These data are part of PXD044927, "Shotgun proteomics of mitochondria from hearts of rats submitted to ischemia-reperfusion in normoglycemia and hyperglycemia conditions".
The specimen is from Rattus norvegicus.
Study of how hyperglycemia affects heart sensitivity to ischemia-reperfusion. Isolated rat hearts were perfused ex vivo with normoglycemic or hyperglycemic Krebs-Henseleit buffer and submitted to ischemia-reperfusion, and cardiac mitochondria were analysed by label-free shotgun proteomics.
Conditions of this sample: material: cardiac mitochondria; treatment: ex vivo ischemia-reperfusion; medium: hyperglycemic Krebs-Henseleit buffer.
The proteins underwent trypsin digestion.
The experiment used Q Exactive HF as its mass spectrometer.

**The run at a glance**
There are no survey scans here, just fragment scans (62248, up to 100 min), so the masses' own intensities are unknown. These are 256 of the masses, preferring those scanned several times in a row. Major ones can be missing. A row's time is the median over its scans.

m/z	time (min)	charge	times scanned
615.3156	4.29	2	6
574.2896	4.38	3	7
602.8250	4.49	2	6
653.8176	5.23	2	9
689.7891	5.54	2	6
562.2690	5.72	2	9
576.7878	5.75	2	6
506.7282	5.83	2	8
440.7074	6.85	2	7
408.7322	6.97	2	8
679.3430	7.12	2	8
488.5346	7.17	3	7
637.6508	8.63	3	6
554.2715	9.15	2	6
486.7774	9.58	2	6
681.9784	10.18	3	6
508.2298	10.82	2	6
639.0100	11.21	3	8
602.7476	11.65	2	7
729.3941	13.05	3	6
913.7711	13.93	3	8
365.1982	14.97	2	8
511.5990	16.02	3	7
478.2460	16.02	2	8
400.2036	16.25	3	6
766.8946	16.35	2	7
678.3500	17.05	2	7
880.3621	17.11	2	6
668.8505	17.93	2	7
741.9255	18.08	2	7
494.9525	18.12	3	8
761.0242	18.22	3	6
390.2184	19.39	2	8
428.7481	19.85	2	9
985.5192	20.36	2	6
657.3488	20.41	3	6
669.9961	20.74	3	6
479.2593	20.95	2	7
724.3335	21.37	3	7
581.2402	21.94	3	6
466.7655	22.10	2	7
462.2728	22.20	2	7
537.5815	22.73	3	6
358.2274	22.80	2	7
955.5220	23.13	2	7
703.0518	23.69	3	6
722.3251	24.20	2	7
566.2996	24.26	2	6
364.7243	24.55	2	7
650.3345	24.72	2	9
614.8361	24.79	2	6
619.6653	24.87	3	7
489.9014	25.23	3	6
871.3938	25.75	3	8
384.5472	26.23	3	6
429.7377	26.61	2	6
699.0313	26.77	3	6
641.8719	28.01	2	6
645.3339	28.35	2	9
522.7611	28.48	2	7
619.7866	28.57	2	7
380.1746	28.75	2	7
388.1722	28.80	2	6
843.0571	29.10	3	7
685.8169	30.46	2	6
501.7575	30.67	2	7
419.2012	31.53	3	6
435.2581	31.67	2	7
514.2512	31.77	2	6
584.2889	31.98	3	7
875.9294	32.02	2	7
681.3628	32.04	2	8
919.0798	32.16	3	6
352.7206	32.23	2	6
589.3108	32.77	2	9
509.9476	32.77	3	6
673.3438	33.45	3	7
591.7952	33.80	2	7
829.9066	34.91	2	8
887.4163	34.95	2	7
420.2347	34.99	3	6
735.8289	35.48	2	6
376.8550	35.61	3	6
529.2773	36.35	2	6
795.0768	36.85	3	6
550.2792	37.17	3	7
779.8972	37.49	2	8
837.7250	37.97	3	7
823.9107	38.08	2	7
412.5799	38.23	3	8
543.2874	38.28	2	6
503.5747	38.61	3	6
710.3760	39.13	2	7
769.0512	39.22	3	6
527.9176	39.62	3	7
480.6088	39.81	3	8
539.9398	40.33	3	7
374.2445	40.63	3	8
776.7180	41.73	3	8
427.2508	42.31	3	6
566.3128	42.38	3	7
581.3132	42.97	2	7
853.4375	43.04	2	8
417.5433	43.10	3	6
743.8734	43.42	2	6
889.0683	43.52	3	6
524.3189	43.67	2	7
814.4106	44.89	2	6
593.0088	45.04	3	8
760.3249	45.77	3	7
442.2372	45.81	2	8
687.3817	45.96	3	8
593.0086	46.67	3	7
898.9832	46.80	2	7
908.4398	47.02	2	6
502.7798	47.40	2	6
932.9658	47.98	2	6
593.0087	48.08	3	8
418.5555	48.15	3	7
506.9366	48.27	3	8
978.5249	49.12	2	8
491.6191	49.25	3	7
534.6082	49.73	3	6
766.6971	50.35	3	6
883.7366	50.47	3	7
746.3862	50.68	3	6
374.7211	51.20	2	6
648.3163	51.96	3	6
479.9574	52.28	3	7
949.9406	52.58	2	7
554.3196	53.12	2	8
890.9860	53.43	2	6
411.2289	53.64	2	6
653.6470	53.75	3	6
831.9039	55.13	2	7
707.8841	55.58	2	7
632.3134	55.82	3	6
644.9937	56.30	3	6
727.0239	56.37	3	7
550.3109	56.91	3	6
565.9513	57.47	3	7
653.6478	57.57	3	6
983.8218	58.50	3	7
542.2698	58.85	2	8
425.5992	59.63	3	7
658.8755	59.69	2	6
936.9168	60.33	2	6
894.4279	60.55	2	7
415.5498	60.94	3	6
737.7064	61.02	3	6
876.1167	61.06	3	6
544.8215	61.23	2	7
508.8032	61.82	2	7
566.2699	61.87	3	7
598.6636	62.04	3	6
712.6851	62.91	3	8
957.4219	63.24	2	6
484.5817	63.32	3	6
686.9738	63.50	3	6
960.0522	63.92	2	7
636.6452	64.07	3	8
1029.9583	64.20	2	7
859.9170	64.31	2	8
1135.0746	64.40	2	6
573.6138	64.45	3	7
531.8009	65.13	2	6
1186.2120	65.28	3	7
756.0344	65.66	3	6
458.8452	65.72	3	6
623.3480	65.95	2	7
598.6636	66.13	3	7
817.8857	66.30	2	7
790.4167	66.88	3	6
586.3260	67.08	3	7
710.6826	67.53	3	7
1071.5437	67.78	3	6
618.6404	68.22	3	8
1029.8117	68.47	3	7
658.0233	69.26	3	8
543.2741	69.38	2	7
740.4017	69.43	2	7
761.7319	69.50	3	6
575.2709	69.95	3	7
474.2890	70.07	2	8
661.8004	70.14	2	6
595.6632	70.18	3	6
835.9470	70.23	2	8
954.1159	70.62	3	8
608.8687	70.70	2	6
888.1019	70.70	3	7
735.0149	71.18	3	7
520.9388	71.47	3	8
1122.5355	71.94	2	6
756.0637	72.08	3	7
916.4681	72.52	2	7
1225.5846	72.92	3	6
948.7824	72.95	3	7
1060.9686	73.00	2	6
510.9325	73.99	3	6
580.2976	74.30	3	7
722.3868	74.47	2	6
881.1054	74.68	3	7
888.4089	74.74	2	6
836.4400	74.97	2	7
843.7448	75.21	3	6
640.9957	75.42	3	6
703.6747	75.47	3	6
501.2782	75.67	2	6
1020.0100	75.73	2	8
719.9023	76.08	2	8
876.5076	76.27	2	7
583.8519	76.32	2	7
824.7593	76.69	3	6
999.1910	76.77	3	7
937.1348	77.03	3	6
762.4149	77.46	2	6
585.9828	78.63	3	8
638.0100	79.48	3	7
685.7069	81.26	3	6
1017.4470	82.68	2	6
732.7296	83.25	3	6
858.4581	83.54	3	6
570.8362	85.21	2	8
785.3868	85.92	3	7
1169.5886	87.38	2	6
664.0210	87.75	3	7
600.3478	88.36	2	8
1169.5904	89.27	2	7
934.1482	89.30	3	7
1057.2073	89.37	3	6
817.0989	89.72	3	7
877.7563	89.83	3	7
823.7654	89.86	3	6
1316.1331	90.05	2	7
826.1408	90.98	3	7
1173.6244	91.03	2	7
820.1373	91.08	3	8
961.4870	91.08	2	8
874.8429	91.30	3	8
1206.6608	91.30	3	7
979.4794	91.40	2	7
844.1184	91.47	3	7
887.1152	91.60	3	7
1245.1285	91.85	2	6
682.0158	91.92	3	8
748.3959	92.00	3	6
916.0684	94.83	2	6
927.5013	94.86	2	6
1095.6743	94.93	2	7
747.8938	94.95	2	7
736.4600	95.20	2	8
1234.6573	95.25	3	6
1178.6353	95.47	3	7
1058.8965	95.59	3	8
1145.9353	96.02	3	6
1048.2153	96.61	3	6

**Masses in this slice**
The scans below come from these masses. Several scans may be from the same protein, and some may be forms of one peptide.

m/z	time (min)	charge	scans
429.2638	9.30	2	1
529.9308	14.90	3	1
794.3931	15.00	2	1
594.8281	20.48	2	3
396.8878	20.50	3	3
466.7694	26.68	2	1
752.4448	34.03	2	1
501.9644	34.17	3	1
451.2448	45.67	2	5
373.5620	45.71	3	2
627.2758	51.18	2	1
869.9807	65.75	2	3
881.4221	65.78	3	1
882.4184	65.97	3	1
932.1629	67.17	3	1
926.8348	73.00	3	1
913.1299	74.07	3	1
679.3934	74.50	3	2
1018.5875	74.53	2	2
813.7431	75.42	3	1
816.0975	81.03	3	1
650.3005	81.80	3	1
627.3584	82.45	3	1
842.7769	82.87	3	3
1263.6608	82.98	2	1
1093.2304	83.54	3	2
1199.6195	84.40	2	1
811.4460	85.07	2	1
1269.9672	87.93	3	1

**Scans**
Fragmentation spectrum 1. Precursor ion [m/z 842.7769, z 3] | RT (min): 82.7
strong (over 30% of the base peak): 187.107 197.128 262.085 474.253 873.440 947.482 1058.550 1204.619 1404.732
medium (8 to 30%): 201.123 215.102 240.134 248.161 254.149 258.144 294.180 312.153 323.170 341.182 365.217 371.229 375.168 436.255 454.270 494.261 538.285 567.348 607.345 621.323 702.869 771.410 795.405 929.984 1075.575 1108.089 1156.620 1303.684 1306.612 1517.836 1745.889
Interpreted peaks: [(187.107, "a2"), (197.128, "VP internal"), (201.123, "SI internal"), (215.102, "b2"), (240.134, "EK-H2O internal"), (254.149, "PVG internal"), (258.144, "EK internal"), (294.180, "y2"), (312.153, "b3"), (341.182, "PVGS internal"), (365.217, "y3"), (371.229, "GSII internal"), (494.261, "y4"), (567.348, "PVGSII internal"), (607.345, "y5"), (702.869, "y12++"), (771.410, "y20+++"), (873.440, "y14++"), (929.984, "y15++"), (947.482, "y8"), (1058.550, "y18++"), (1075.575, "y9"), (1108.089, "y19++"), (1156.620, "y20++"), (1204.619, "y10"), (1303.684, "y11"), (1404.732, "y12"), (1745.889, "y14")]
Top hit: DVPVGSIIC[Nethylmaleimide]ITVEKPQDIEAFK (confidence 99%)
Apparently also in the isolation window: NM[Oxidation]IPFDQM[Oxidation]TIDDLNEVFPETK, charge 3, m/z 843.72; its peaks: y2 248.161, b2 262.085, b3 375.168, y4 474.253, y5 621.323, y11 1306.612

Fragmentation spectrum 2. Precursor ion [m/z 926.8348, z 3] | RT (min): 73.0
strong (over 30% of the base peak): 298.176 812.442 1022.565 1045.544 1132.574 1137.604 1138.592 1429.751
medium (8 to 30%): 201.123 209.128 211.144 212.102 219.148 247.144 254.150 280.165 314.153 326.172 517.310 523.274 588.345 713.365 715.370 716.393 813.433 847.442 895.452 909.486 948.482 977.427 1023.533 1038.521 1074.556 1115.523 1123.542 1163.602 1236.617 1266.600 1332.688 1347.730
Interpreted peaks: [(201.123, "SL internal"), (211.144, "LP internal"), (280.165, "SLP-H2O internal"), (298.176, "SLP internal"), (517.310, "y5"), (523.274, "y10++"), (588.345, "y6"), (715.370, "y14++"), (716.393, "y7"), (847.442, "y8"), (948.482, "y9"), (1038.521, "b9"), (1045.544, "y10"), (1132.574, "y11"), (1137.604, "b10"), (1332.688, "y13"), (1347.730, "b12"), (1429.751, "y14")]
Top hit: SYSLPPHQKVPLPSLSPTMQAGTIAR via the M+2 peak (confidence 90%)

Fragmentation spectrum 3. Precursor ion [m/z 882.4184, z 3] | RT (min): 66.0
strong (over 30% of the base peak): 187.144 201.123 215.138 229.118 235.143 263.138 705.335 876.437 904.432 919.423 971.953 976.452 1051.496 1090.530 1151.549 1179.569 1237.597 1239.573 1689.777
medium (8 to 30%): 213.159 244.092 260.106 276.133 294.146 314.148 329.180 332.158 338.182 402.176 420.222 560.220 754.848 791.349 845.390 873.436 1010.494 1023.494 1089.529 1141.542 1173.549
Interpreted peaks: [(260.106, "b3"), (402.176, "b5"), (971.953, "y16++"), (1237.597, "y10")]
Top hit: AGMAAIADPHN[Deamidated]QLDPNSMYQELQK via the M+2 peak (confidence 20%) / AGMAAIADPHNQLDPNSMYQELQK via the M+3 peak (confidence 15%) / AGMAAIADPHNQ[Deamidated]LDPNSMYQELQK via the M+2 peak (confidence 5%)
A deamidated peptide is hard to tell from a heavier isotope of the unmodified one.

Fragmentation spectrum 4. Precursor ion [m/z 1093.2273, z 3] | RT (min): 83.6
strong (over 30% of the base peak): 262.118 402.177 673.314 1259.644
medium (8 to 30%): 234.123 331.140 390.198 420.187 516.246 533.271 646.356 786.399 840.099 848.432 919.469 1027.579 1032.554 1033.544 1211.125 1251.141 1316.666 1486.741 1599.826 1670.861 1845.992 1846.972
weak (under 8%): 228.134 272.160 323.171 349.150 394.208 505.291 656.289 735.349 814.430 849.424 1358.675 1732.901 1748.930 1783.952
Interpreted peaks: [(228.134, "IN internal"), (234.123, "a2"), (262.118, "b2"), (272.160, "SAI internal"), (323.171, "PPQ internal"), (331.140, "b3-H2O"), (349.150, "b3"), (390.198, "y3"), (394.208, "PPQA internal"), (402.177, "b4-H2O"), (420.187, "b4"), (505.291, "y9-H2O++"), (516.246, "b5-NH3"), (533.271, "b5"), (646.356, "b6"), (656.289, "y6-NH3"), (673.314, "y6"), (735.349, "PPQAC[Nethylmaleimide]I internal"), (786.399, "y7"), (1027.579, "y9"), (1211.125, "y22++"), (1251.141, "y23-NH3++"), (1259.644, "y23++"), (1316.666, "y24++"), (1358.675, "y12"), (1486.741, "y14"), (1599.826, "y15"), (1670.861, "y16"), (1783.952, "y17")]
Top hit: NFSAIINPPQAC[Nethylmaleimide]ILAIGASEDKLIPADNEK (confidence 99%)

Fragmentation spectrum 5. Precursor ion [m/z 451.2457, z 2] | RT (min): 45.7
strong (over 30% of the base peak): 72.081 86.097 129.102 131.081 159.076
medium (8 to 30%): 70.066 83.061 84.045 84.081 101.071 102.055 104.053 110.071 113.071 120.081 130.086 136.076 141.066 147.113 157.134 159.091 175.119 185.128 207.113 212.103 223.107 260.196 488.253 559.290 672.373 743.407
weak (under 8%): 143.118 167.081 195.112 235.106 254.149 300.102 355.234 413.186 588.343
Interpreted peaks: [(84.081, "imm K-NH3"), (86.097, "imm L/I"), (129.102, "y1-H2O"), (130.086, "y1-NH3"), (131.081, "a2"), (141.066, "b2-H2O"), (147.113, "y1"), (157.134, "AL-CO internal"), (159.076, "b2"), (185.128, "AL internal"), (212.103, "b3-H2O"), (260.196, "y2"), (300.102, "AC[Nethylmaleimide] internal"), (413.186, "LAC[Nethylmaleimide] internal"), (488.253, "y3"), (559.290, "y4"), (672.373, "y5"), (743.407, "y6")]
Top hit: ASALAC[Nethylmaleimide]LK (confidence 99%)

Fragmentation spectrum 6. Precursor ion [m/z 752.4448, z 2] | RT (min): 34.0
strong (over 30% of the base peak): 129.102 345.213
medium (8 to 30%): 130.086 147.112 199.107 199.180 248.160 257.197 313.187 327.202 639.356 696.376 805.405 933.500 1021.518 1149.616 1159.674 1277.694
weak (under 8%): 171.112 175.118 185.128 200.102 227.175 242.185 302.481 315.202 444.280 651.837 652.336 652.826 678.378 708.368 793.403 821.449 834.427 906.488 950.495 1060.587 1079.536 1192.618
Interpreted peaks: [(129.102, "y1-H2O"), (130.086, "y1-NH3"), (147.112, "y1"), (171.112, "PT-CO internal"), (199.107, "PT internal"), (199.180, "a2"), (227.175, "b2"), (242.185, "IK internal"), (248.160, "y2"), (257.197, "KK internal"), (327.202, "y3-H2O"), (345.213, "y3"), (444.280, "y4"), (639.356, "y11++"), (678.378, "y6"), (793.403, "y7"), (906.488, "y8"), (1021.518, "y9"), (1060.587, "b9"), (1149.616, "y10"), (1159.674, "b10"), (1277.694, "y11")]
Top hit: IIKKDIDSFVPTK (confidence 99%)
Apparently also in the isolation window: IAQLEEIKQSSMK, charge 2, m/z 752.91; its peaks: b2 185.128, b3 313.187, y6 708.368, y7 821.449, y8 950.495, y9 1079.536, y10 1192.618

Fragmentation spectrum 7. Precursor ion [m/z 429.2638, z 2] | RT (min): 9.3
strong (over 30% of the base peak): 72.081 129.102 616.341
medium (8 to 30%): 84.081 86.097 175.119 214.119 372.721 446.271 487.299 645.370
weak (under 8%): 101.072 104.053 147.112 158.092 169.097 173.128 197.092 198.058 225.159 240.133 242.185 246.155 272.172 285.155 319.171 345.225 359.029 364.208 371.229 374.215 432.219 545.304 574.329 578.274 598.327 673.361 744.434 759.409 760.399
Interpreted peaks: nothing assigned
Top hit: unidentified

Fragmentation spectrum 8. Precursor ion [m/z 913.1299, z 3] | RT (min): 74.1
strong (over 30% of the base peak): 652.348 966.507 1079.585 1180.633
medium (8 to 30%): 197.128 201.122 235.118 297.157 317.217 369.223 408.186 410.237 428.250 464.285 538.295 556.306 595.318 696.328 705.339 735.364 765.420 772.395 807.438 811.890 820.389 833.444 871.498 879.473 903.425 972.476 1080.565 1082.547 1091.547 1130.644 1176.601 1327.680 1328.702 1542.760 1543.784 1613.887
Interpreted peaks: [(201.122, "IS internal"), (235.118, "PH internal"), (297.157, "b3-H2O"), (317.217, "y3"), (410.237, "b4-H2O"), (428.250, "b4"), (464.285, "y4"), (538.295, "b5-H2O"), (556.306, "b5"), (595.318, "y5"), (652.348, "y6"), (696.328, "b13-H2O++"), (705.339, "b13++"), (820.389, "b15-H2O++"), (879.473, "y8"), (966.507, "y9"), (1079.585, "y10"), (1180.633, "y11")]
Top hit: EGKLQPHEFQGGTFTISNLGMFGIK via the M+1 peak (confidence 75%)

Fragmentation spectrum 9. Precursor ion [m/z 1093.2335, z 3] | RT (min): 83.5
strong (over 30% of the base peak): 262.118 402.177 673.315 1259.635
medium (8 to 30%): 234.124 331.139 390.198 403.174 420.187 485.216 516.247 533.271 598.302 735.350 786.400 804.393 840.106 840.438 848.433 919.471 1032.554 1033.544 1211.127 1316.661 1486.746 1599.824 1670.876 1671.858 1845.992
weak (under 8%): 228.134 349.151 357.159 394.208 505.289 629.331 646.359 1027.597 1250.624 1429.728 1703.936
Same precursor as scan 4 and at about the same time. Recurring here: scan 4's y7, y9, y14, y15, y16, y22++, y23++ and y24++.
Interpreted peaks: [(228.134, "IN internal"), (234.124, "a2"), (262.118, "b2"), (331.139, "b3-H2O"), (349.151, "b3"), (390.198, "y3"), (394.208, "PPQA internal"), (402.177, "b4-H2O"), (420.187, "b4"), (505.289, "y9-H2O++"), (516.247, "b5-NH3"), (533.271, "b5"), (629.331, "b6-NH3"), (646.359, "b6"), (673.315, "y6"), (735.350, "y14-NH3++"), (786.400, "y7"), (840.438, "b8-NH3"), (1027.597, "y9"), (1211.127, "y22++"), (1250.624, "y23-H2O++"), (1259.635, "y23++"), (1316.661, "y24++"), (1429.728, "y13"), (1486.746, "y14"), (1599.824, "y15"), (1670.876, "y16")]
Top hit: NFSAIINPPQAC[Nethylmaleimide]ILAIGASEDKLIPADNEK (confidence 99%)

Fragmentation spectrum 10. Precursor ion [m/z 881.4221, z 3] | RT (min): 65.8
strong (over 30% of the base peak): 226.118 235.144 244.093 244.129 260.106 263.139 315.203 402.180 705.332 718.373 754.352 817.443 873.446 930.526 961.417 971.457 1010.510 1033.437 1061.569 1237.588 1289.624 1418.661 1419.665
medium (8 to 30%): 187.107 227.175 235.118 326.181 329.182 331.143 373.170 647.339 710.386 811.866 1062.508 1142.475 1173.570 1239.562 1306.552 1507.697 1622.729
Interpreted peaks: [(260.106, "b3"), (331.143, "b4"), (402.180, "b5"), (971.457, "y16++"), (1237.588, "y10"), (1239.562, "b23-H2O++")]
Top hit: AGMAAIADPHNQLDPNSMYQELQK (confidence 60%)

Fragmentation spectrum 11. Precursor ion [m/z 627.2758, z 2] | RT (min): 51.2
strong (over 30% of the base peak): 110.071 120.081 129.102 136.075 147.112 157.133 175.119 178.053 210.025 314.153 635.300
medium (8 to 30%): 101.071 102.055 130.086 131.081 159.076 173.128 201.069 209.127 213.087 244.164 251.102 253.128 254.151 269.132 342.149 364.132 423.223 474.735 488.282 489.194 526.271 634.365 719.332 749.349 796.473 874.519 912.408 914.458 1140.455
Interpreted peaks: [(102.055, "imm E"), (120.081, "imm F"), (129.102, "y1-H2O"), (130.086, "y1-NH3"), (136.075, "imm Y"), (147.112, "y1"), (314.153, "a2"), (342.149, "b2"), (423.223, "y3"), (489.194, "PDFE internal"), (635.300, "y5"), (749.349, "y6"), (912.408, "y7"), (1140.455, "y8")]
Top hit: LC[Nethylmaleimide]YNPDFEK (confidence 90%)

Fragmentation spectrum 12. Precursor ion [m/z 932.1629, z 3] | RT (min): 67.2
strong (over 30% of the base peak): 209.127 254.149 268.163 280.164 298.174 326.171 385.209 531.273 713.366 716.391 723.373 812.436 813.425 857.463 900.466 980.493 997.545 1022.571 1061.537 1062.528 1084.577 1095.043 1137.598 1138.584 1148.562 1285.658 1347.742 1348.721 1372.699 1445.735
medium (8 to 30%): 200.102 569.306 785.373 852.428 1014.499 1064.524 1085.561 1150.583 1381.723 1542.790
Interpreted peaks: [(280.164, "SLP-H2O internal"), (298.174, "SLP internal"), (385.209, "PSLS internal"), (531.273, "y10++"), (569.306, "b10++"), (723.373, "y14++"), (857.463, "b16-H2O++"), (997.545, "y19-NH3++"), (1061.537, "y10"), (1084.577, "y11-CH4SO"), (1137.598, "b10"), (1138.584, "b21++"), (1148.562, "y11"), (1347.742, "b12"), (1445.735, "y14")]
Top hit: SYSLPPHQKVPLPSLSPTM[Oxidation]QAGTIAR via the M+2 peak (confidence 60%)

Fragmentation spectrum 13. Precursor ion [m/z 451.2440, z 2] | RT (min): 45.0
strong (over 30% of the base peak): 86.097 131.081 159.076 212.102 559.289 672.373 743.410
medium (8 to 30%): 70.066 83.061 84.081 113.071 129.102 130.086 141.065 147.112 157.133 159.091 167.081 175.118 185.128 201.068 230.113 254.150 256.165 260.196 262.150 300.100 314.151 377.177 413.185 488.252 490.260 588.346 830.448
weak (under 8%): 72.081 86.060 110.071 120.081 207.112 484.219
Same precursor as scan 5. The peaks in common include that scan's b2, y1, y2, y3, y4, y5 and y6.
Interpreted peaks: [(84.081, "imm K-NH3"), (86.097, "imm L/I"), (129.102, "y1-H2O"), (130.086, "y1-NH3"), (131.081, "a2"), (141.065, "b2-H2O"), (147.112, "y1"), (157.133, "AL-CO internal"), (159.076, "b2"), (185.128, "AL internal"), (212.102, "b3-H2O"), (230.113, "b3"), (256.165, "ALA internal"), (260.196, "y2"), (300.100, "AC[Nethylmaleimide] internal"), (413.185, "LAC[Nethylmaleimide] internal"), (484.219, "ALAC[Nethylmaleimide] internal"), (488.252, "y3"), (559.289, "y4"), (672.373, "y5"), (743.410, "y6"), (830.448, "y7")]
Top hit: ASALAC[Nethylmaleimide]LK (confidence 99%)

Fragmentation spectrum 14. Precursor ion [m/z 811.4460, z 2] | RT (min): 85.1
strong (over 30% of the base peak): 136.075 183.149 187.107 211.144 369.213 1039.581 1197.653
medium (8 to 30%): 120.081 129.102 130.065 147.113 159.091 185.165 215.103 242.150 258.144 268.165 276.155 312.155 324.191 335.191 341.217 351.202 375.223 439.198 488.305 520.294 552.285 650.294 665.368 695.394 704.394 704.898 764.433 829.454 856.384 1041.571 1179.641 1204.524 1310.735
Interpreted peaks: [(129.102, "y1-H2O"), (147.113, "y1"), (183.149, "PL-CO internal"), (187.107, "a2"), (211.144, "PL internal"), (215.103, "b2"), (258.144, "y2-H2O"), (268.165, "PLG internal"), (276.155, "y2"), (312.155, "b3"), (369.213, "PLGT internal"), (375.223, "y3"), (439.198, "PLC[Nethylmaleimide] internal"), (488.305, "y4"), (520.294, "y8++"), (552.285, "PLC[Nethylmaleimide]I internal"), (665.368, "PLC[Nethylmaleimide]II internal"), (695.394, "y12-H2O++"), (704.394, "y12++"), (704.898, "y12++ M+1"), (764.433, "PLC[Nethylmaleimide]IIV internal"), (829.454, "y6"), (1039.581, "y8"), (1179.641, "y10-H2O"), (1197.653, "y10"), (1310.735, "y11")]
Top hit: DVPLGTPLC[Nethylmaleimide]IIVEK (confidence 99%)
Apparently also in the isolation window: GALVLGYEGWLAGYQMNFETSK, charge 3, m/z 812.06; its peaks: b3 242.150, y3 335.191, b4 341.217, y7 856.384, y10 1204.524

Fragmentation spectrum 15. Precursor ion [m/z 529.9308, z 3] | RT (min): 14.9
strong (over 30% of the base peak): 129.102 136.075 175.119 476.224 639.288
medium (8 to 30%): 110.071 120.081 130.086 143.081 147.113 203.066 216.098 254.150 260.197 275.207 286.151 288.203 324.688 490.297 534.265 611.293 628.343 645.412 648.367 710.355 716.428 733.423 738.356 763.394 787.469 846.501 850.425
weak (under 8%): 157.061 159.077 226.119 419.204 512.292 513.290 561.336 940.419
Interpreted peaks: [(120.081, "imm F"), (129.102, "y1-H2O"), (130.086, "y1-NH3"), (136.075, "imm Y"), (147.113, "y1"), (159.077, "SA internal"), (203.066, "SD internal"), (216.098, "TN internal"), (275.207, "y2"), (324.688, "y6++"), (419.204, "b3"), (476.224, "b4"), (490.297, "y4"), (561.336, "y5"), (611.293, "a5"), (639.288, "b5"), (648.367, "y6"), (738.356, "b6"), (763.394, "y7"), (850.425, "y8"), (940.419, "b8")]
Top hit: RFDGYVSDSATNKK (confidence 99%)

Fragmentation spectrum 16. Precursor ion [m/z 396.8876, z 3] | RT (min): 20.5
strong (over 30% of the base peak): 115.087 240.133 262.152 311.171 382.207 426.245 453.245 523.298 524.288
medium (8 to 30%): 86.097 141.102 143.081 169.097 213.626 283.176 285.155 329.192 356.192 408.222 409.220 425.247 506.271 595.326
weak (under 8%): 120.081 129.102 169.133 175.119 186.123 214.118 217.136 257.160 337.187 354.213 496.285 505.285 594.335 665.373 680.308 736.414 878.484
Interpreted peaks: [(115.087, "a2"), (141.102, "AP-CO internal"), (143.081, "b2"), (169.097, "AP internal"), (175.119, "y1"), (213.626, "y4++"), (214.118, "AAA internal"), (240.133, "b3"), (262.152, "y5++"), (283.176, "a4"), (285.155, "AAAA internal"), (311.171, "b4"), (329.192, "y3"), (337.187, "AAPP internal"), (354.213, "a5"), (382.207, "b5"), (409.220, "y4-NH3"), (425.247, "a6"), (426.245, "y4"), (453.245, "b6"), (506.271, "b7-H2O"), (523.298, "y5"), (594.335, "y6"), (665.373, "y7"), (736.414, "y8"), (878.484, "y10")]
Top hit: AAPAAAAAAPPGPR (confidence 99%)

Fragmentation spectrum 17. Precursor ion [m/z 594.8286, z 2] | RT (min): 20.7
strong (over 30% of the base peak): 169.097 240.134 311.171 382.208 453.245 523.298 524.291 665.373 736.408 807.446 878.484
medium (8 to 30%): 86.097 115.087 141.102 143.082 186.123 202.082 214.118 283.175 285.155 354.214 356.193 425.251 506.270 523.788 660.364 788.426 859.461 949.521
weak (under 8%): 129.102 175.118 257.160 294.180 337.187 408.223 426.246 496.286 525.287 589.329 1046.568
The same neutral mass as scan 16, at another charge and at about the same time. Shared peaks include that scan's b5, b6, y1, y4, y5, y7, y8 and y10.
Interpreted peaks: [(115.087, "a2"), (141.102, "AP-CO internal"), (143.082, "b2"), (169.097, "AP internal"), (175.118, "y1"), (214.118, "AAA internal"), (240.134, "b3"), (283.175, "a4"), (285.155, "AAAA internal"), (311.171, "b4"), (337.187, "AAPP internal"), (354.214, "a5"), (382.208, "b5"), (425.251, "a6"), (426.246, "y4"), (453.245, "b6"), (506.270, "b7-H2O"), (523.298, "y5"), (523.788, "y12++"), (665.373, "y7"), (736.408, "y8"), (807.446, "y9"), (878.484, "y10"), (949.521, "y11"), (1046.568, "y12")]
Top hit: AAPAAAAAAPPGPR (confidence 99%)

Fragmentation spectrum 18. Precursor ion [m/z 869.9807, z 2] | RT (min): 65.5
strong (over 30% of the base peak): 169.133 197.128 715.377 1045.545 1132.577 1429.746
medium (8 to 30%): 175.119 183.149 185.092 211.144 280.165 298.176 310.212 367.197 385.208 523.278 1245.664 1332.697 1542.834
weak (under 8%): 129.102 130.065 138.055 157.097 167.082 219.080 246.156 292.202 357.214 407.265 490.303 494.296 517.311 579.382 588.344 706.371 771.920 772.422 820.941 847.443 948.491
Interpreted peaks: [(157.097, "PS-CO internal"), (167.082, "PS-H2O internal"), (169.133, "a2"), (175.119, "y1"), (183.149, "PL-CO internal"), (185.092, "PS internal"), (197.128, "b2"), (211.144, "PL internal"), (246.156, "y2"), (280.165, "LPS-H2O internal"), (292.202, "b3-H2O"), (298.176, "LPS internal"), (310.212, "b3"), (385.208, "PSLS internal"), (407.265, "b4"), (494.296, "b5"), (517.311, "y5"), (523.278, "y10++"), (588.344, "y6"), (706.371, "y14-H2O++"), (715.377, "y14++"), (771.920, "y15++"), (772.422, "y15++ M+1"), (847.443, "y8"), (948.491, "y9"), (1045.545, "y10"), (1132.577, "y11"), (1245.664, "y12"), (1332.697, "y13"), (1429.746, "y14"), (1542.834, "y15")]
Top hit: VPLPSLSPTMQAGTIAR (confidence 99%)

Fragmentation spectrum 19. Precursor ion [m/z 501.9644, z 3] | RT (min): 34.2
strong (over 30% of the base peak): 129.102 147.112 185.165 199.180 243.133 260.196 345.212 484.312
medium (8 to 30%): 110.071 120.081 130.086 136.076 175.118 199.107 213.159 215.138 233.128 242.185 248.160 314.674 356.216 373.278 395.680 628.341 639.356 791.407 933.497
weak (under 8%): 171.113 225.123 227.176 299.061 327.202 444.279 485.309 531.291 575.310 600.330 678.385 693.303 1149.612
Same neutral mass as scan 6, at another charge and at about the same time. Recurring here: scan 6's b2, y1, y2, y3, y4, y6, y10 and y11++.
Interpreted peaks: [(120.081, "imm F"), (129.102, "y1-H2O"), (130.086, "y1-NH3"), (147.112, "y1"), (199.180, "a2"), (227.176, "b2"), (242.185, "b4++"), (248.160, "y2"), (327.202, "y3-H2O"), (345.212, "y3"), (444.279, "y4"), (485.309, "IKKD internal"), (575.310, "y10++"), (639.356, "y11++"), (678.385, "y6"), (1149.612, "y10")]
Top hit: IIKKDIDSFVPTK (confidence 99%)

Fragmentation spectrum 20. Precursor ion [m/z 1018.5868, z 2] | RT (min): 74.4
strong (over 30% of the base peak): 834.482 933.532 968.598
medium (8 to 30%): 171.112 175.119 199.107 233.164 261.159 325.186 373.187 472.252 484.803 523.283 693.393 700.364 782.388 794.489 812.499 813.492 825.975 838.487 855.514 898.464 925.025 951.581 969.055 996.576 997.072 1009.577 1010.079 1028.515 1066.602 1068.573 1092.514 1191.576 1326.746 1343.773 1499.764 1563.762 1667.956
Interpreted peaks: [(171.112, "b2"), (175.119, "y1"), (199.107, "PT internal"), (233.164, "FI-CO internal"), (261.159, "FI internal"), (325.186, "PAGV internal"), (472.252, "PAGVF internal"), (523.283, "PTPAGV internal"), (693.393, "b8"), (825.975, "y15-NH3++"), (834.482, "y15++"), (838.487, "y7-NH3"), (855.514, "y7"), (925.025, "y17-NH3++"), (933.532, "y17++"), (968.598, "y8"), (969.055, "y18++"), (1009.577, "precursor-H2O++"), (1010.079, "precursor-NH3++"), (1066.602, "y9-NH3"), (1068.573, "b11"), (1326.746, "y11-NH3"), (1343.773, "y11"), (1667.956, "y15")]
Top hit: VAPTPAGVFIDIPISNIRR (confidence 90%)

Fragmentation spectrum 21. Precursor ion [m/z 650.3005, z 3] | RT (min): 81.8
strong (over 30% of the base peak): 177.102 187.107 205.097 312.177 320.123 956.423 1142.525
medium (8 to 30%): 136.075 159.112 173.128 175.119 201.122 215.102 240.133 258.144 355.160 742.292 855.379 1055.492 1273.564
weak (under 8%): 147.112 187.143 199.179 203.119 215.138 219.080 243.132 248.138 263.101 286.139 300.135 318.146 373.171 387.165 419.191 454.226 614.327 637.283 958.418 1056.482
Interpreted peaks: [(159.112, "SV-CO internal"), (173.128, "VT-CO internal"), (175.119, "y1"), (177.102, "a2"), (187.107, "SV internal"), (187.143, "TL-CO internal"), (201.122, "VT internal"), (205.097, "b2"), (215.102, "DV internal"), (215.138, "TL internal"), (219.080, "MS internal"), (240.133, "VAS-H2O internal"), (258.144, "VAS internal"), (263.101, "FD internal"), (286.139, "DVA internal"), (300.135, "SVM-H2O internal"), (312.177, "y2"), (318.146, "SVM internal"), (320.123, "b3"), (373.171, "DVAS internal"), (419.191, "b4"), (637.283, "y10++"), (742.292, "y5"), (855.379, "y6"), (956.423, "y7"), (1055.492, "y8"), (1142.525, "y9"), (1273.564, "y10")]
Top hit: GFDVASVMSVTLSC[Nethylmaleimide]DHR (confidence 99%)

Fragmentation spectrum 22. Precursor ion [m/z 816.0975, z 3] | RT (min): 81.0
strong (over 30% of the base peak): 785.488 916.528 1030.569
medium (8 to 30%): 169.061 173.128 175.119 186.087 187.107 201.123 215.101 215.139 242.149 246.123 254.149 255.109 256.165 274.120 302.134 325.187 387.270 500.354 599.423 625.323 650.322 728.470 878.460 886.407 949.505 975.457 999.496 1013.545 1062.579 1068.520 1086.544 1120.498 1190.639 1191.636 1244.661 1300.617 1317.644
Interpreted peaks: [(173.128, "LS-CO internal"), (175.119, "y1"), (187.107, "SV internal"), (201.123, "LS internal"), (215.101, "VD internal"), (215.139, "TI internal"), (302.134, "SVD internal"), (325.187, "b3-H2O"), (387.270, "y3"), (500.354, "y4"), (599.423, "y5"), (650.322, "b11-H2O++"), (728.470, "y6"), (785.488, "y7"), (886.407, "b7-NH3"), (916.528, "y8"), (999.496, "b8-NH3"), (1013.545, "y9-NH3"), (1030.569, "y9"), (1244.661, "y11"), (1300.617, "b11-NH3"), (1317.644, "b11")]
Top hit: QTIPHYYLSVDVNMGEVLLVR (confidence 99%)

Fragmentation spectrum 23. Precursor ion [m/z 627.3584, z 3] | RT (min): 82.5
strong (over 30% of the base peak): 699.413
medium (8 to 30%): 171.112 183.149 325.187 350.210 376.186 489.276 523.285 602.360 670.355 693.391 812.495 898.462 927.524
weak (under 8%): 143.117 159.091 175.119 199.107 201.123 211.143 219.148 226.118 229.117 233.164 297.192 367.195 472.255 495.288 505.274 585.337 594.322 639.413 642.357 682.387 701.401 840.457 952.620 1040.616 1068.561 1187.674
Relative to scan 20, the neutral mass is about 156.11 Da lighter. Shared peaks include scan 20's b2, b8, b11 and y1. Moved by the same mass: that scan's y7 to 699.413 (y6 here), y8 to 812.495 (y7 here), y11 to 1187.674 (y10 here).
Interpreted peaks: [(143.117, "a2"), (171.112, "b2"), (175.119, "y1"), (183.149, "IP-CO internal"), (199.107, "PT internal"), (201.123, "IS internal"), (211.143, "IP internal"), (226.118, "PAG internal"), (229.117, "ID internal"), (325.187, "PAGV internal"), (350.210, "y6++"), (367.195, "APTP internal"), (376.186, "FID internal"), (472.255, "PAGVF internal"), (489.276, "y4"), (523.285, "PTPAGV internal"), (585.337, "y5-NH3"), (594.322, "b7"), (602.360, "y5"), (682.387, "y6-NH3"), (693.391, "b8"), (699.413, "y6"), (812.495, "y7"), (840.457, "b9"), (927.524, "y8"), (1040.616, "y9"), (1068.561, "b11"), (1187.674, "y10")]
Top hit: VAPTPAGVFIDIPISNIR (confidence 98%)

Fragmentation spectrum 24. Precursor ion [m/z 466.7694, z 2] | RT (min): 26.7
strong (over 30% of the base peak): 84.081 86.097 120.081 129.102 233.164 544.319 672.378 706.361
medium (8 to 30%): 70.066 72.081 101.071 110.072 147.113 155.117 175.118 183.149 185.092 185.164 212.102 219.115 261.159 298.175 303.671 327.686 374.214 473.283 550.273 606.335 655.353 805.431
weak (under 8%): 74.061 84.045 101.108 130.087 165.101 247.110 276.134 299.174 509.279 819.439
Interpreted peaks: [(72.081, "imm V"), (84.045, "imm Q-NH3"), (86.097, "imm L/I"), (101.071, "imm Q"), (120.081, "imm F"), (175.118, "y1"), (233.164, "a2"), (261.159, "b2"), (276.134, "FQ internal"), (374.214, "y3"), (473.283, "y4"), (544.319, "y5"), (655.353, "y6-NH3"), (672.378, "y6"), (819.439, "y7")]
Top hit: IFQAVAQR (confidence 99%)

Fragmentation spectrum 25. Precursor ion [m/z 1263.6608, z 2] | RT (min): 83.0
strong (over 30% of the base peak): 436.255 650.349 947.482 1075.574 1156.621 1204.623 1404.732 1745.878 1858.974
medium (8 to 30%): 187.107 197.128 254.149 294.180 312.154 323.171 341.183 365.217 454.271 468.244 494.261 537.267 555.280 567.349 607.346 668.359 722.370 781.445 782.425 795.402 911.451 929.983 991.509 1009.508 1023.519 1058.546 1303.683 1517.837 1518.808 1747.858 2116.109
Same neutral mass as scan 1, at another charge and at about the same time. Recurring here: that scan's y9, y10, y11, y12, y14, y15++, y18++ and y20++.
Interpreted peaks: [(187.107, "a2"), (197.128, "VP internal"), (254.149, "PVG internal"), (294.180, "y2"), (312.154, "b3"), (341.183, "PVGS internal"), (365.217, "y3"), (468.244, "b5"), (494.261, "y4"), (537.267, "b6-H2O"), (555.280, "b6"), (567.349, "PVGSII internal"), (607.346, "y5"), (650.349, "b7-H2O"), (668.359, "b7"), (722.370, "y6"), (781.445, "b8"), (929.983, "y15++"), (947.482, "y8"), (1009.508, "b9"), (1058.546, "y18++"), (1075.574, "y9"), (1156.621, "y20++"), (1204.623, "y10"), (1303.683, "y11"), (1404.732, "y12"), (1517.837, "y13"), (1745.878, "y14"), (1858.974, "y15"), (2116.109, "y18")]
Top hit: DVPVGSIIC[Nethylmaleimide]ITVEKPQDIEAFK (confidence 99%)

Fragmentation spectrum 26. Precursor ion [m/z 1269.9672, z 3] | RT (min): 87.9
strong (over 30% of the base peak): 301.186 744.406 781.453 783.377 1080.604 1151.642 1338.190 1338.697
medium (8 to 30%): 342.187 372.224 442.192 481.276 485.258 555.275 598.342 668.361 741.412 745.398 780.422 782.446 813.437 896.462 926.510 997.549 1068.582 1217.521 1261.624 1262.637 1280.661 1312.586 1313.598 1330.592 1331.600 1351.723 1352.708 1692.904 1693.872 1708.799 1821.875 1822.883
Interpreted peaks: [(301.186, "y3"), (342.187, "PML internal"), (372.224, "y4"), (442.192, "PDTQ internal"), (481.276, "PLAQA internal"), (555.275, "PDTQL internal"), (668.361, "PDTQLL internal"), (781.453, "y8"), (1080.604, "y11"), (1151.642, "y12"), (1217.521, "b11"), (1280.661, "y13"), (1312.586, "b12-H2O"), (1313.598, "b12-H2O M+1"), (1330.592, "b12"), (1331.600, "b12 M+1"), (1351.723, "y14"), (1692.904, "y17")]
Top hit: FC[Nethylmaleimide]SGDLGPESVLPDTQLLDPMLAEAPTTPLAQAPGK via the M+3 peak (confidence 90%)

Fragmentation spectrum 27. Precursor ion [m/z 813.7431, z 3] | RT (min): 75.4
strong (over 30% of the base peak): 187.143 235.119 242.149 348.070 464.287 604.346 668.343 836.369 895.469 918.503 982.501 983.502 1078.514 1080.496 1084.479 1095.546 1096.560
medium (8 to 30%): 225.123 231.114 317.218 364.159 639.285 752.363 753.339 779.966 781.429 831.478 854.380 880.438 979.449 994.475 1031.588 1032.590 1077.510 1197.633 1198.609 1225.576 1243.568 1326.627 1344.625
Interpreted peaks: [(225.123, "b2-NH3"), (235.119, "PH internal"), (242.149, "b2"), (317.218, "y3"), (364.159, "PHE internal"), (464.287, "y4"), (604.346, "y6-CH4SO"), (639.285, "PHEFQ internal"), (668.343, "y6"), (781.429, "y7"), (831.478, "y8-CH4SO"), (880.438, "b7"), (895.469, "y8"), (918.503, "y9-CH4SO"), (979.449, "b18-NH3++"), (982.501, "y9"), (983.502, "y9 M+1"), (994.475, "b9"), (1031.588, "y10-CH4SO"), (1032.590, "y10-CH4SO M+1"), (1077.510, "b10-H2O"), (1078.514, "b10-H2O M+1"), (1225.576, "b11-NH3")]
Top hit: LQPHEFQGGTFTISNLGM[Oxidation]FGIK via the M+1 peak (confidence 20%) / LQPHEFQGGTFTISN[Deamidated]LGM[Oxidation]FGIK (confidence 5%)
A deamidated peptide is hard to tell from a heavier isotope of the unmodified one.

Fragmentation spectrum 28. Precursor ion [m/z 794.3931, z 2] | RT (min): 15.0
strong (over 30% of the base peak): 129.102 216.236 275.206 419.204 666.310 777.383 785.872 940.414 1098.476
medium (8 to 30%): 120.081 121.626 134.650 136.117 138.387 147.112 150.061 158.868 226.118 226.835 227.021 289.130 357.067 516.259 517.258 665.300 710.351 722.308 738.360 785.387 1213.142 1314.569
The same neutral mass as scan 15, in a different charge state and at about the same time. Shared peaks include scan 15's b3, b6, b8, y1 and y2.
Interpreted peaks: [(120.081, "imm F"), (129.102, "y1-H2O"), (147.112, "y1"), (275.206, "y2"), (419.204, "b3"), (738.360, "b6"), (785.387, "precursor-H2O++"), (785.872, "precursor-NH3++"), (940.414, "b8"), (1098.476, "b10")]
Top hit: RFDGYVSDSATNKK (confidence 90%)

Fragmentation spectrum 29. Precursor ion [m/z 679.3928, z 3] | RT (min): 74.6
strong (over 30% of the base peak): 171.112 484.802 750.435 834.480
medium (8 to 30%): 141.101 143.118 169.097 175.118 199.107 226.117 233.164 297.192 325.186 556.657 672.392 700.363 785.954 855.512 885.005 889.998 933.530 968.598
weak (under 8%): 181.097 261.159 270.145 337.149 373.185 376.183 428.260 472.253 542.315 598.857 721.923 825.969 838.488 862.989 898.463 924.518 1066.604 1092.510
Same neutral mass as scan 20, at another charge and at about the same time. The peaks in common include scan 20's b2, y1, y7, y8, y15++ and y17++.
Interpreted peaks: [(141.101, "AP-CO internal"), (143.118, "a2"), (169.097, "AP internal"), (171.112, "b2"), (175.118, "y1"), (181.097, "PT-H2O internal"), (199.107, "PT internal"), (226.117, "PAG internal"), (233.164, "FI-CO internal"), (261.159, "FI internal"), (270.145, "APT internal"), (325.186, "PAGV internal"), (376.183, "FID internal"), (428.260, "y7++"), (472.253, "PAGVF internal"), (484.802, "y8++"), (542.315, "y9++"), (598.857, "y10++"), (672.392, "y11++"), (721.923, "y12++"), (750.435, "y13++"), (785.954, "y14++"), (825.969, "y15-NH3++"), (834.480, "y15++"), (838.488, "y7-NH3"), (855.512, "y7"), (885.005, "y16++"), (924.518, "y17-H2O++"), (933.530, "y17++"), (968.598, "y8"), (1066.604, "y9-NH3")]
Top hit: VAPTPAGVFIDIPISNIRR (confidence 99%)

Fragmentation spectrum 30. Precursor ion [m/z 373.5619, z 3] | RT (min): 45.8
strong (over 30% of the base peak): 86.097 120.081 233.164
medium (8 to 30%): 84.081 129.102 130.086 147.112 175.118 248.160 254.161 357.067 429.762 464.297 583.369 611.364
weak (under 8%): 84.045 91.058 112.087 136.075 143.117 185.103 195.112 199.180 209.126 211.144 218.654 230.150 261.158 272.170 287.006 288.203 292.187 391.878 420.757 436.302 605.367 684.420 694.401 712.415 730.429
Interpreted peaks: [(84.081, "imm K-NH3"), (86.097, "imm L/I"), (112.087, "imm R-NH3"), (120.081, "imm F"), (129.102, "y1-H2O"), (130.086, "y1-NH3"), (147.112, "y1"), (211.144, "LP internal"), (230.150, "y2-H2O"), (233.164, "a2"), (248.160, "y2"), (254.161, "PR internal"), (261.158, "b2"), (420.757, "y7-H2O++"), (429.762, "y7++"), (464.297, "LPRP internal"), (583.369, "a5"), (605.367, "y5"), (611.364, "b5"), (712.415, "PRPLFT internal")]
Top hit: FLPRPLFTK (confidence 99%)

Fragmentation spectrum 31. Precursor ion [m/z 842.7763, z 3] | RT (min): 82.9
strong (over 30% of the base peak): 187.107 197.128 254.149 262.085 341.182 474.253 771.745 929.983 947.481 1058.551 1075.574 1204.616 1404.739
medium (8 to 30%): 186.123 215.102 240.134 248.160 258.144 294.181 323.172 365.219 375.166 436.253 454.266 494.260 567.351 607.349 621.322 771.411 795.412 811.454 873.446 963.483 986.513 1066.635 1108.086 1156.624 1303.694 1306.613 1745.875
The same neutral mass as scan 25, in a different charge state and at about the same time. The peaks in common include that scan's y9, y10, y11, y12, y14, y15++, y18++ and y20++.
Interpreted peaks: [(187.107, "a2"), (197.128, "VP internal"), (215.102, "b2"), (240.134, "EK-H2O internal"), (254.149, "PVG internal"), (258.144, "EK internal"), (294.181, "y2"), (341.182, "PVGS internal"), (365.219, "y3"), (454.266, "VEKP internal"), (494.260, "y4"), (567.351, "PVGSII internal"), (607.349, "y5"), (771.411, "y20+++"), (771.745, "y20+++ M+1"), (873.446, "y14++"), (929.983, "y15++"), (947.481, "y8"), (986.513, "y16++"), (1058.551, "y18++"), (1075.574, "y9"), (1108.086, "y19++"), (1156.624, "y20++"), (1204.616, "y10"), (1303.694, "y11"), (1404.739, "y12"), (1745.875, "y14")]
Top hit: DVPVGSIIC[Nethylmaleimide]ITVEKPQDIEAFK (confidence 99%)
Apparently also in the isolation window: NM[Oxidation]IPFDQM[Oxidation]TIDDLNEVFPETK, charge 3, m/z 843.72; its peaks: y2 248.160, b2 262.085, b3 375.166, y4 474.253, y5 621.322, y8 963.483, y11 1306.613

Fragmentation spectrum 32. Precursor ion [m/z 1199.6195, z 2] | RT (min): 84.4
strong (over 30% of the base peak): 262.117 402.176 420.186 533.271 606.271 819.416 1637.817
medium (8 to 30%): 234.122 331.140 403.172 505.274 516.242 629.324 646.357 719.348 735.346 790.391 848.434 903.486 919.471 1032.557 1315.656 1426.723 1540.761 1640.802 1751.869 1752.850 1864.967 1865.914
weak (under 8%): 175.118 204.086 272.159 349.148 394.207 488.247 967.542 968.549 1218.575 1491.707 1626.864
Interpreted peaks: [(234.122, "a2"), (262.117, "b2"), (272.159, "SAI internal"), (331.140, "b3-H2O"), (349.148, "b3"), (394.207, "PPQA internal"), (402.176, "b4-H2O"), (420.186, "b4"), (505.274, "a5"), (516.242, "b5-NH3"), (533.271, "b5"), (606.271, "y6"), (629.324, "b6-NH3"), (646.357, "b6"), (719.348, "y7"), (735.346, "PPQAC[Nethylmaleimide]I internal"), (790.391, "y8"), (819.416, "y15++"), (903.486, "y9"), (1315.656, "y12"), (1540.761, "y14"), (1637.817, "y15"), (1751.869, "y16"), (1864.967, "y17")]
Top hit: NFSAIINPPQAC[Nethylmaleimide]ILAIGASEDK via the M+1 peak (confidence 98%)

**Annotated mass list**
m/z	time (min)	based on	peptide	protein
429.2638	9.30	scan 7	not assigned	-
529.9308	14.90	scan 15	RFDGYVSDSATNKK	Slc27a1
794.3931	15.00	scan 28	RFDGYVSDSATNKK	Slc27a1
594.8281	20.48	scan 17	AAPAAAAAAPPGPR	Dlat
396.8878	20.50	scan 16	AAPAAAAAAPPGPR	Dlat
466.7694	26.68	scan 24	IFQAVAQR	Slc27a1
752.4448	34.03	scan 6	IIKKDIDSFVPTK	Dlat
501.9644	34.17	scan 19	IIKKDIDSFVPTK	Dlat
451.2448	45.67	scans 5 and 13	ASALAC[Nethylmaleimide]LK	Dlat
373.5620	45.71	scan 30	FLPRPLFTK	Gstm7
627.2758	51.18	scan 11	LC[Nethylmaleimide]YNPDFEK	Gstm7 (or a close relative)
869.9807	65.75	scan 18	VPLPSLSPTMQAGTIAR	Dlat
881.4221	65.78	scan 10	AGMAAIADPHNQLDPNSMYQELQK (uncertain)	a variant or close relative of Slc27a1, if the peptide is right
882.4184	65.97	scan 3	AGMAAIADPHN[Deamidated]QLDPNSMYQELQK via the M+2 peak (only a guess)	a variant or close relative of Slc27a1, if the peptide is right
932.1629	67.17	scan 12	SYSLPPHQKVPLPSLSPTM[Oxidation]QAGTIAR via the M+2 peak (uncertain)	Dlat, if the peptide is right
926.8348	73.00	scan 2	SYSLPPHQKVPLPSLSPTMQAGTIAR via the M+2 peak	Dlat
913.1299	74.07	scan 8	EGKLQPHEFQGGTFTISNLGMFGIK via the M+1 peak (uncertain)	Dlat, if the peptide is right
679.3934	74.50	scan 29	VAPTPAGVFIDIPISNIRR	Dlat
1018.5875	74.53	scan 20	VAPTPAGVFIDIPISNIRR	Dlat
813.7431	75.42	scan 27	LQPHEFQGGTFTISNLGM[Oxidation]FGIK via the M+1 peak (only a guess)	Dlat, if the peptide is right
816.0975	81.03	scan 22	QTIPHYYLSVDVNMGEVLLVR	Dlat
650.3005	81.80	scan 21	GFDVASVMSVTLSC[Nethylmaleimide]DHR	Dlat
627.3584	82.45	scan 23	VAPTPAGVFIDIPISNIR	Dlat
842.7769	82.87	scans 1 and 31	DVPVGSIIC[Nethylmaleimide]ITVEKPQDIEAFK	Dlat
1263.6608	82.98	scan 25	DVPVGSIIC[Nethylmaleimide]ITVEKPQDIEAFK	Dlat
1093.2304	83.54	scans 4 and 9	NFSAIINPPQAC[Nethylmaleimide]ILAIGASEDKLIPADNEK	Dlat
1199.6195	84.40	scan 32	NFSAIINPPQAC[Nethylmaleimide]ILAIGASEDK via the M+1 peak	Dlat
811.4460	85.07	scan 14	DVPLGTPLC[Nethylmaleimide]IIVEK	Dlat
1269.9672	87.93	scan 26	FC[Nethylmaleimide]SGDLGPESVLPDTQLLDPMLAEAPTTPLAQAPGK via the M+3 peak	Slc27a1

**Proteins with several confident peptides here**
- Scans 1, 2, 4, 5, 6, 9, 13, 14, 16, 17, 18, 19, 20, 21, 22, 23, 25, 29, 31 and 32: 13 peptides of Dihydrolipoyllysine-residue acetyltransferase component of pyruvate dehydrogenase complex, mitochondrial (Dlat, P08461). These scans cover residues 76-101, 147-168, 273-286, 370-415, 426-446, 468-475 and 560-606 of its 632 residues. Scans 8, 12 and 27 may belong here too.
- Scans 11 and 30: 2 peptides of Glutathione S-transferase Mu 7 (Gstm7, P08009). These scans cover residues 114-122 and 203-211 of its 218 residues. 1 of the peptides could also come from a close relative.
- Scans 15, 24, 26 and 28: 3 peptides of Long-chain fatty acid transport protein 1 (Slc27a1, P97849). These scans cover residues 81-88, 203-238 and 462-475 of its 646 residues. Scans 3 and 10 may belong here too.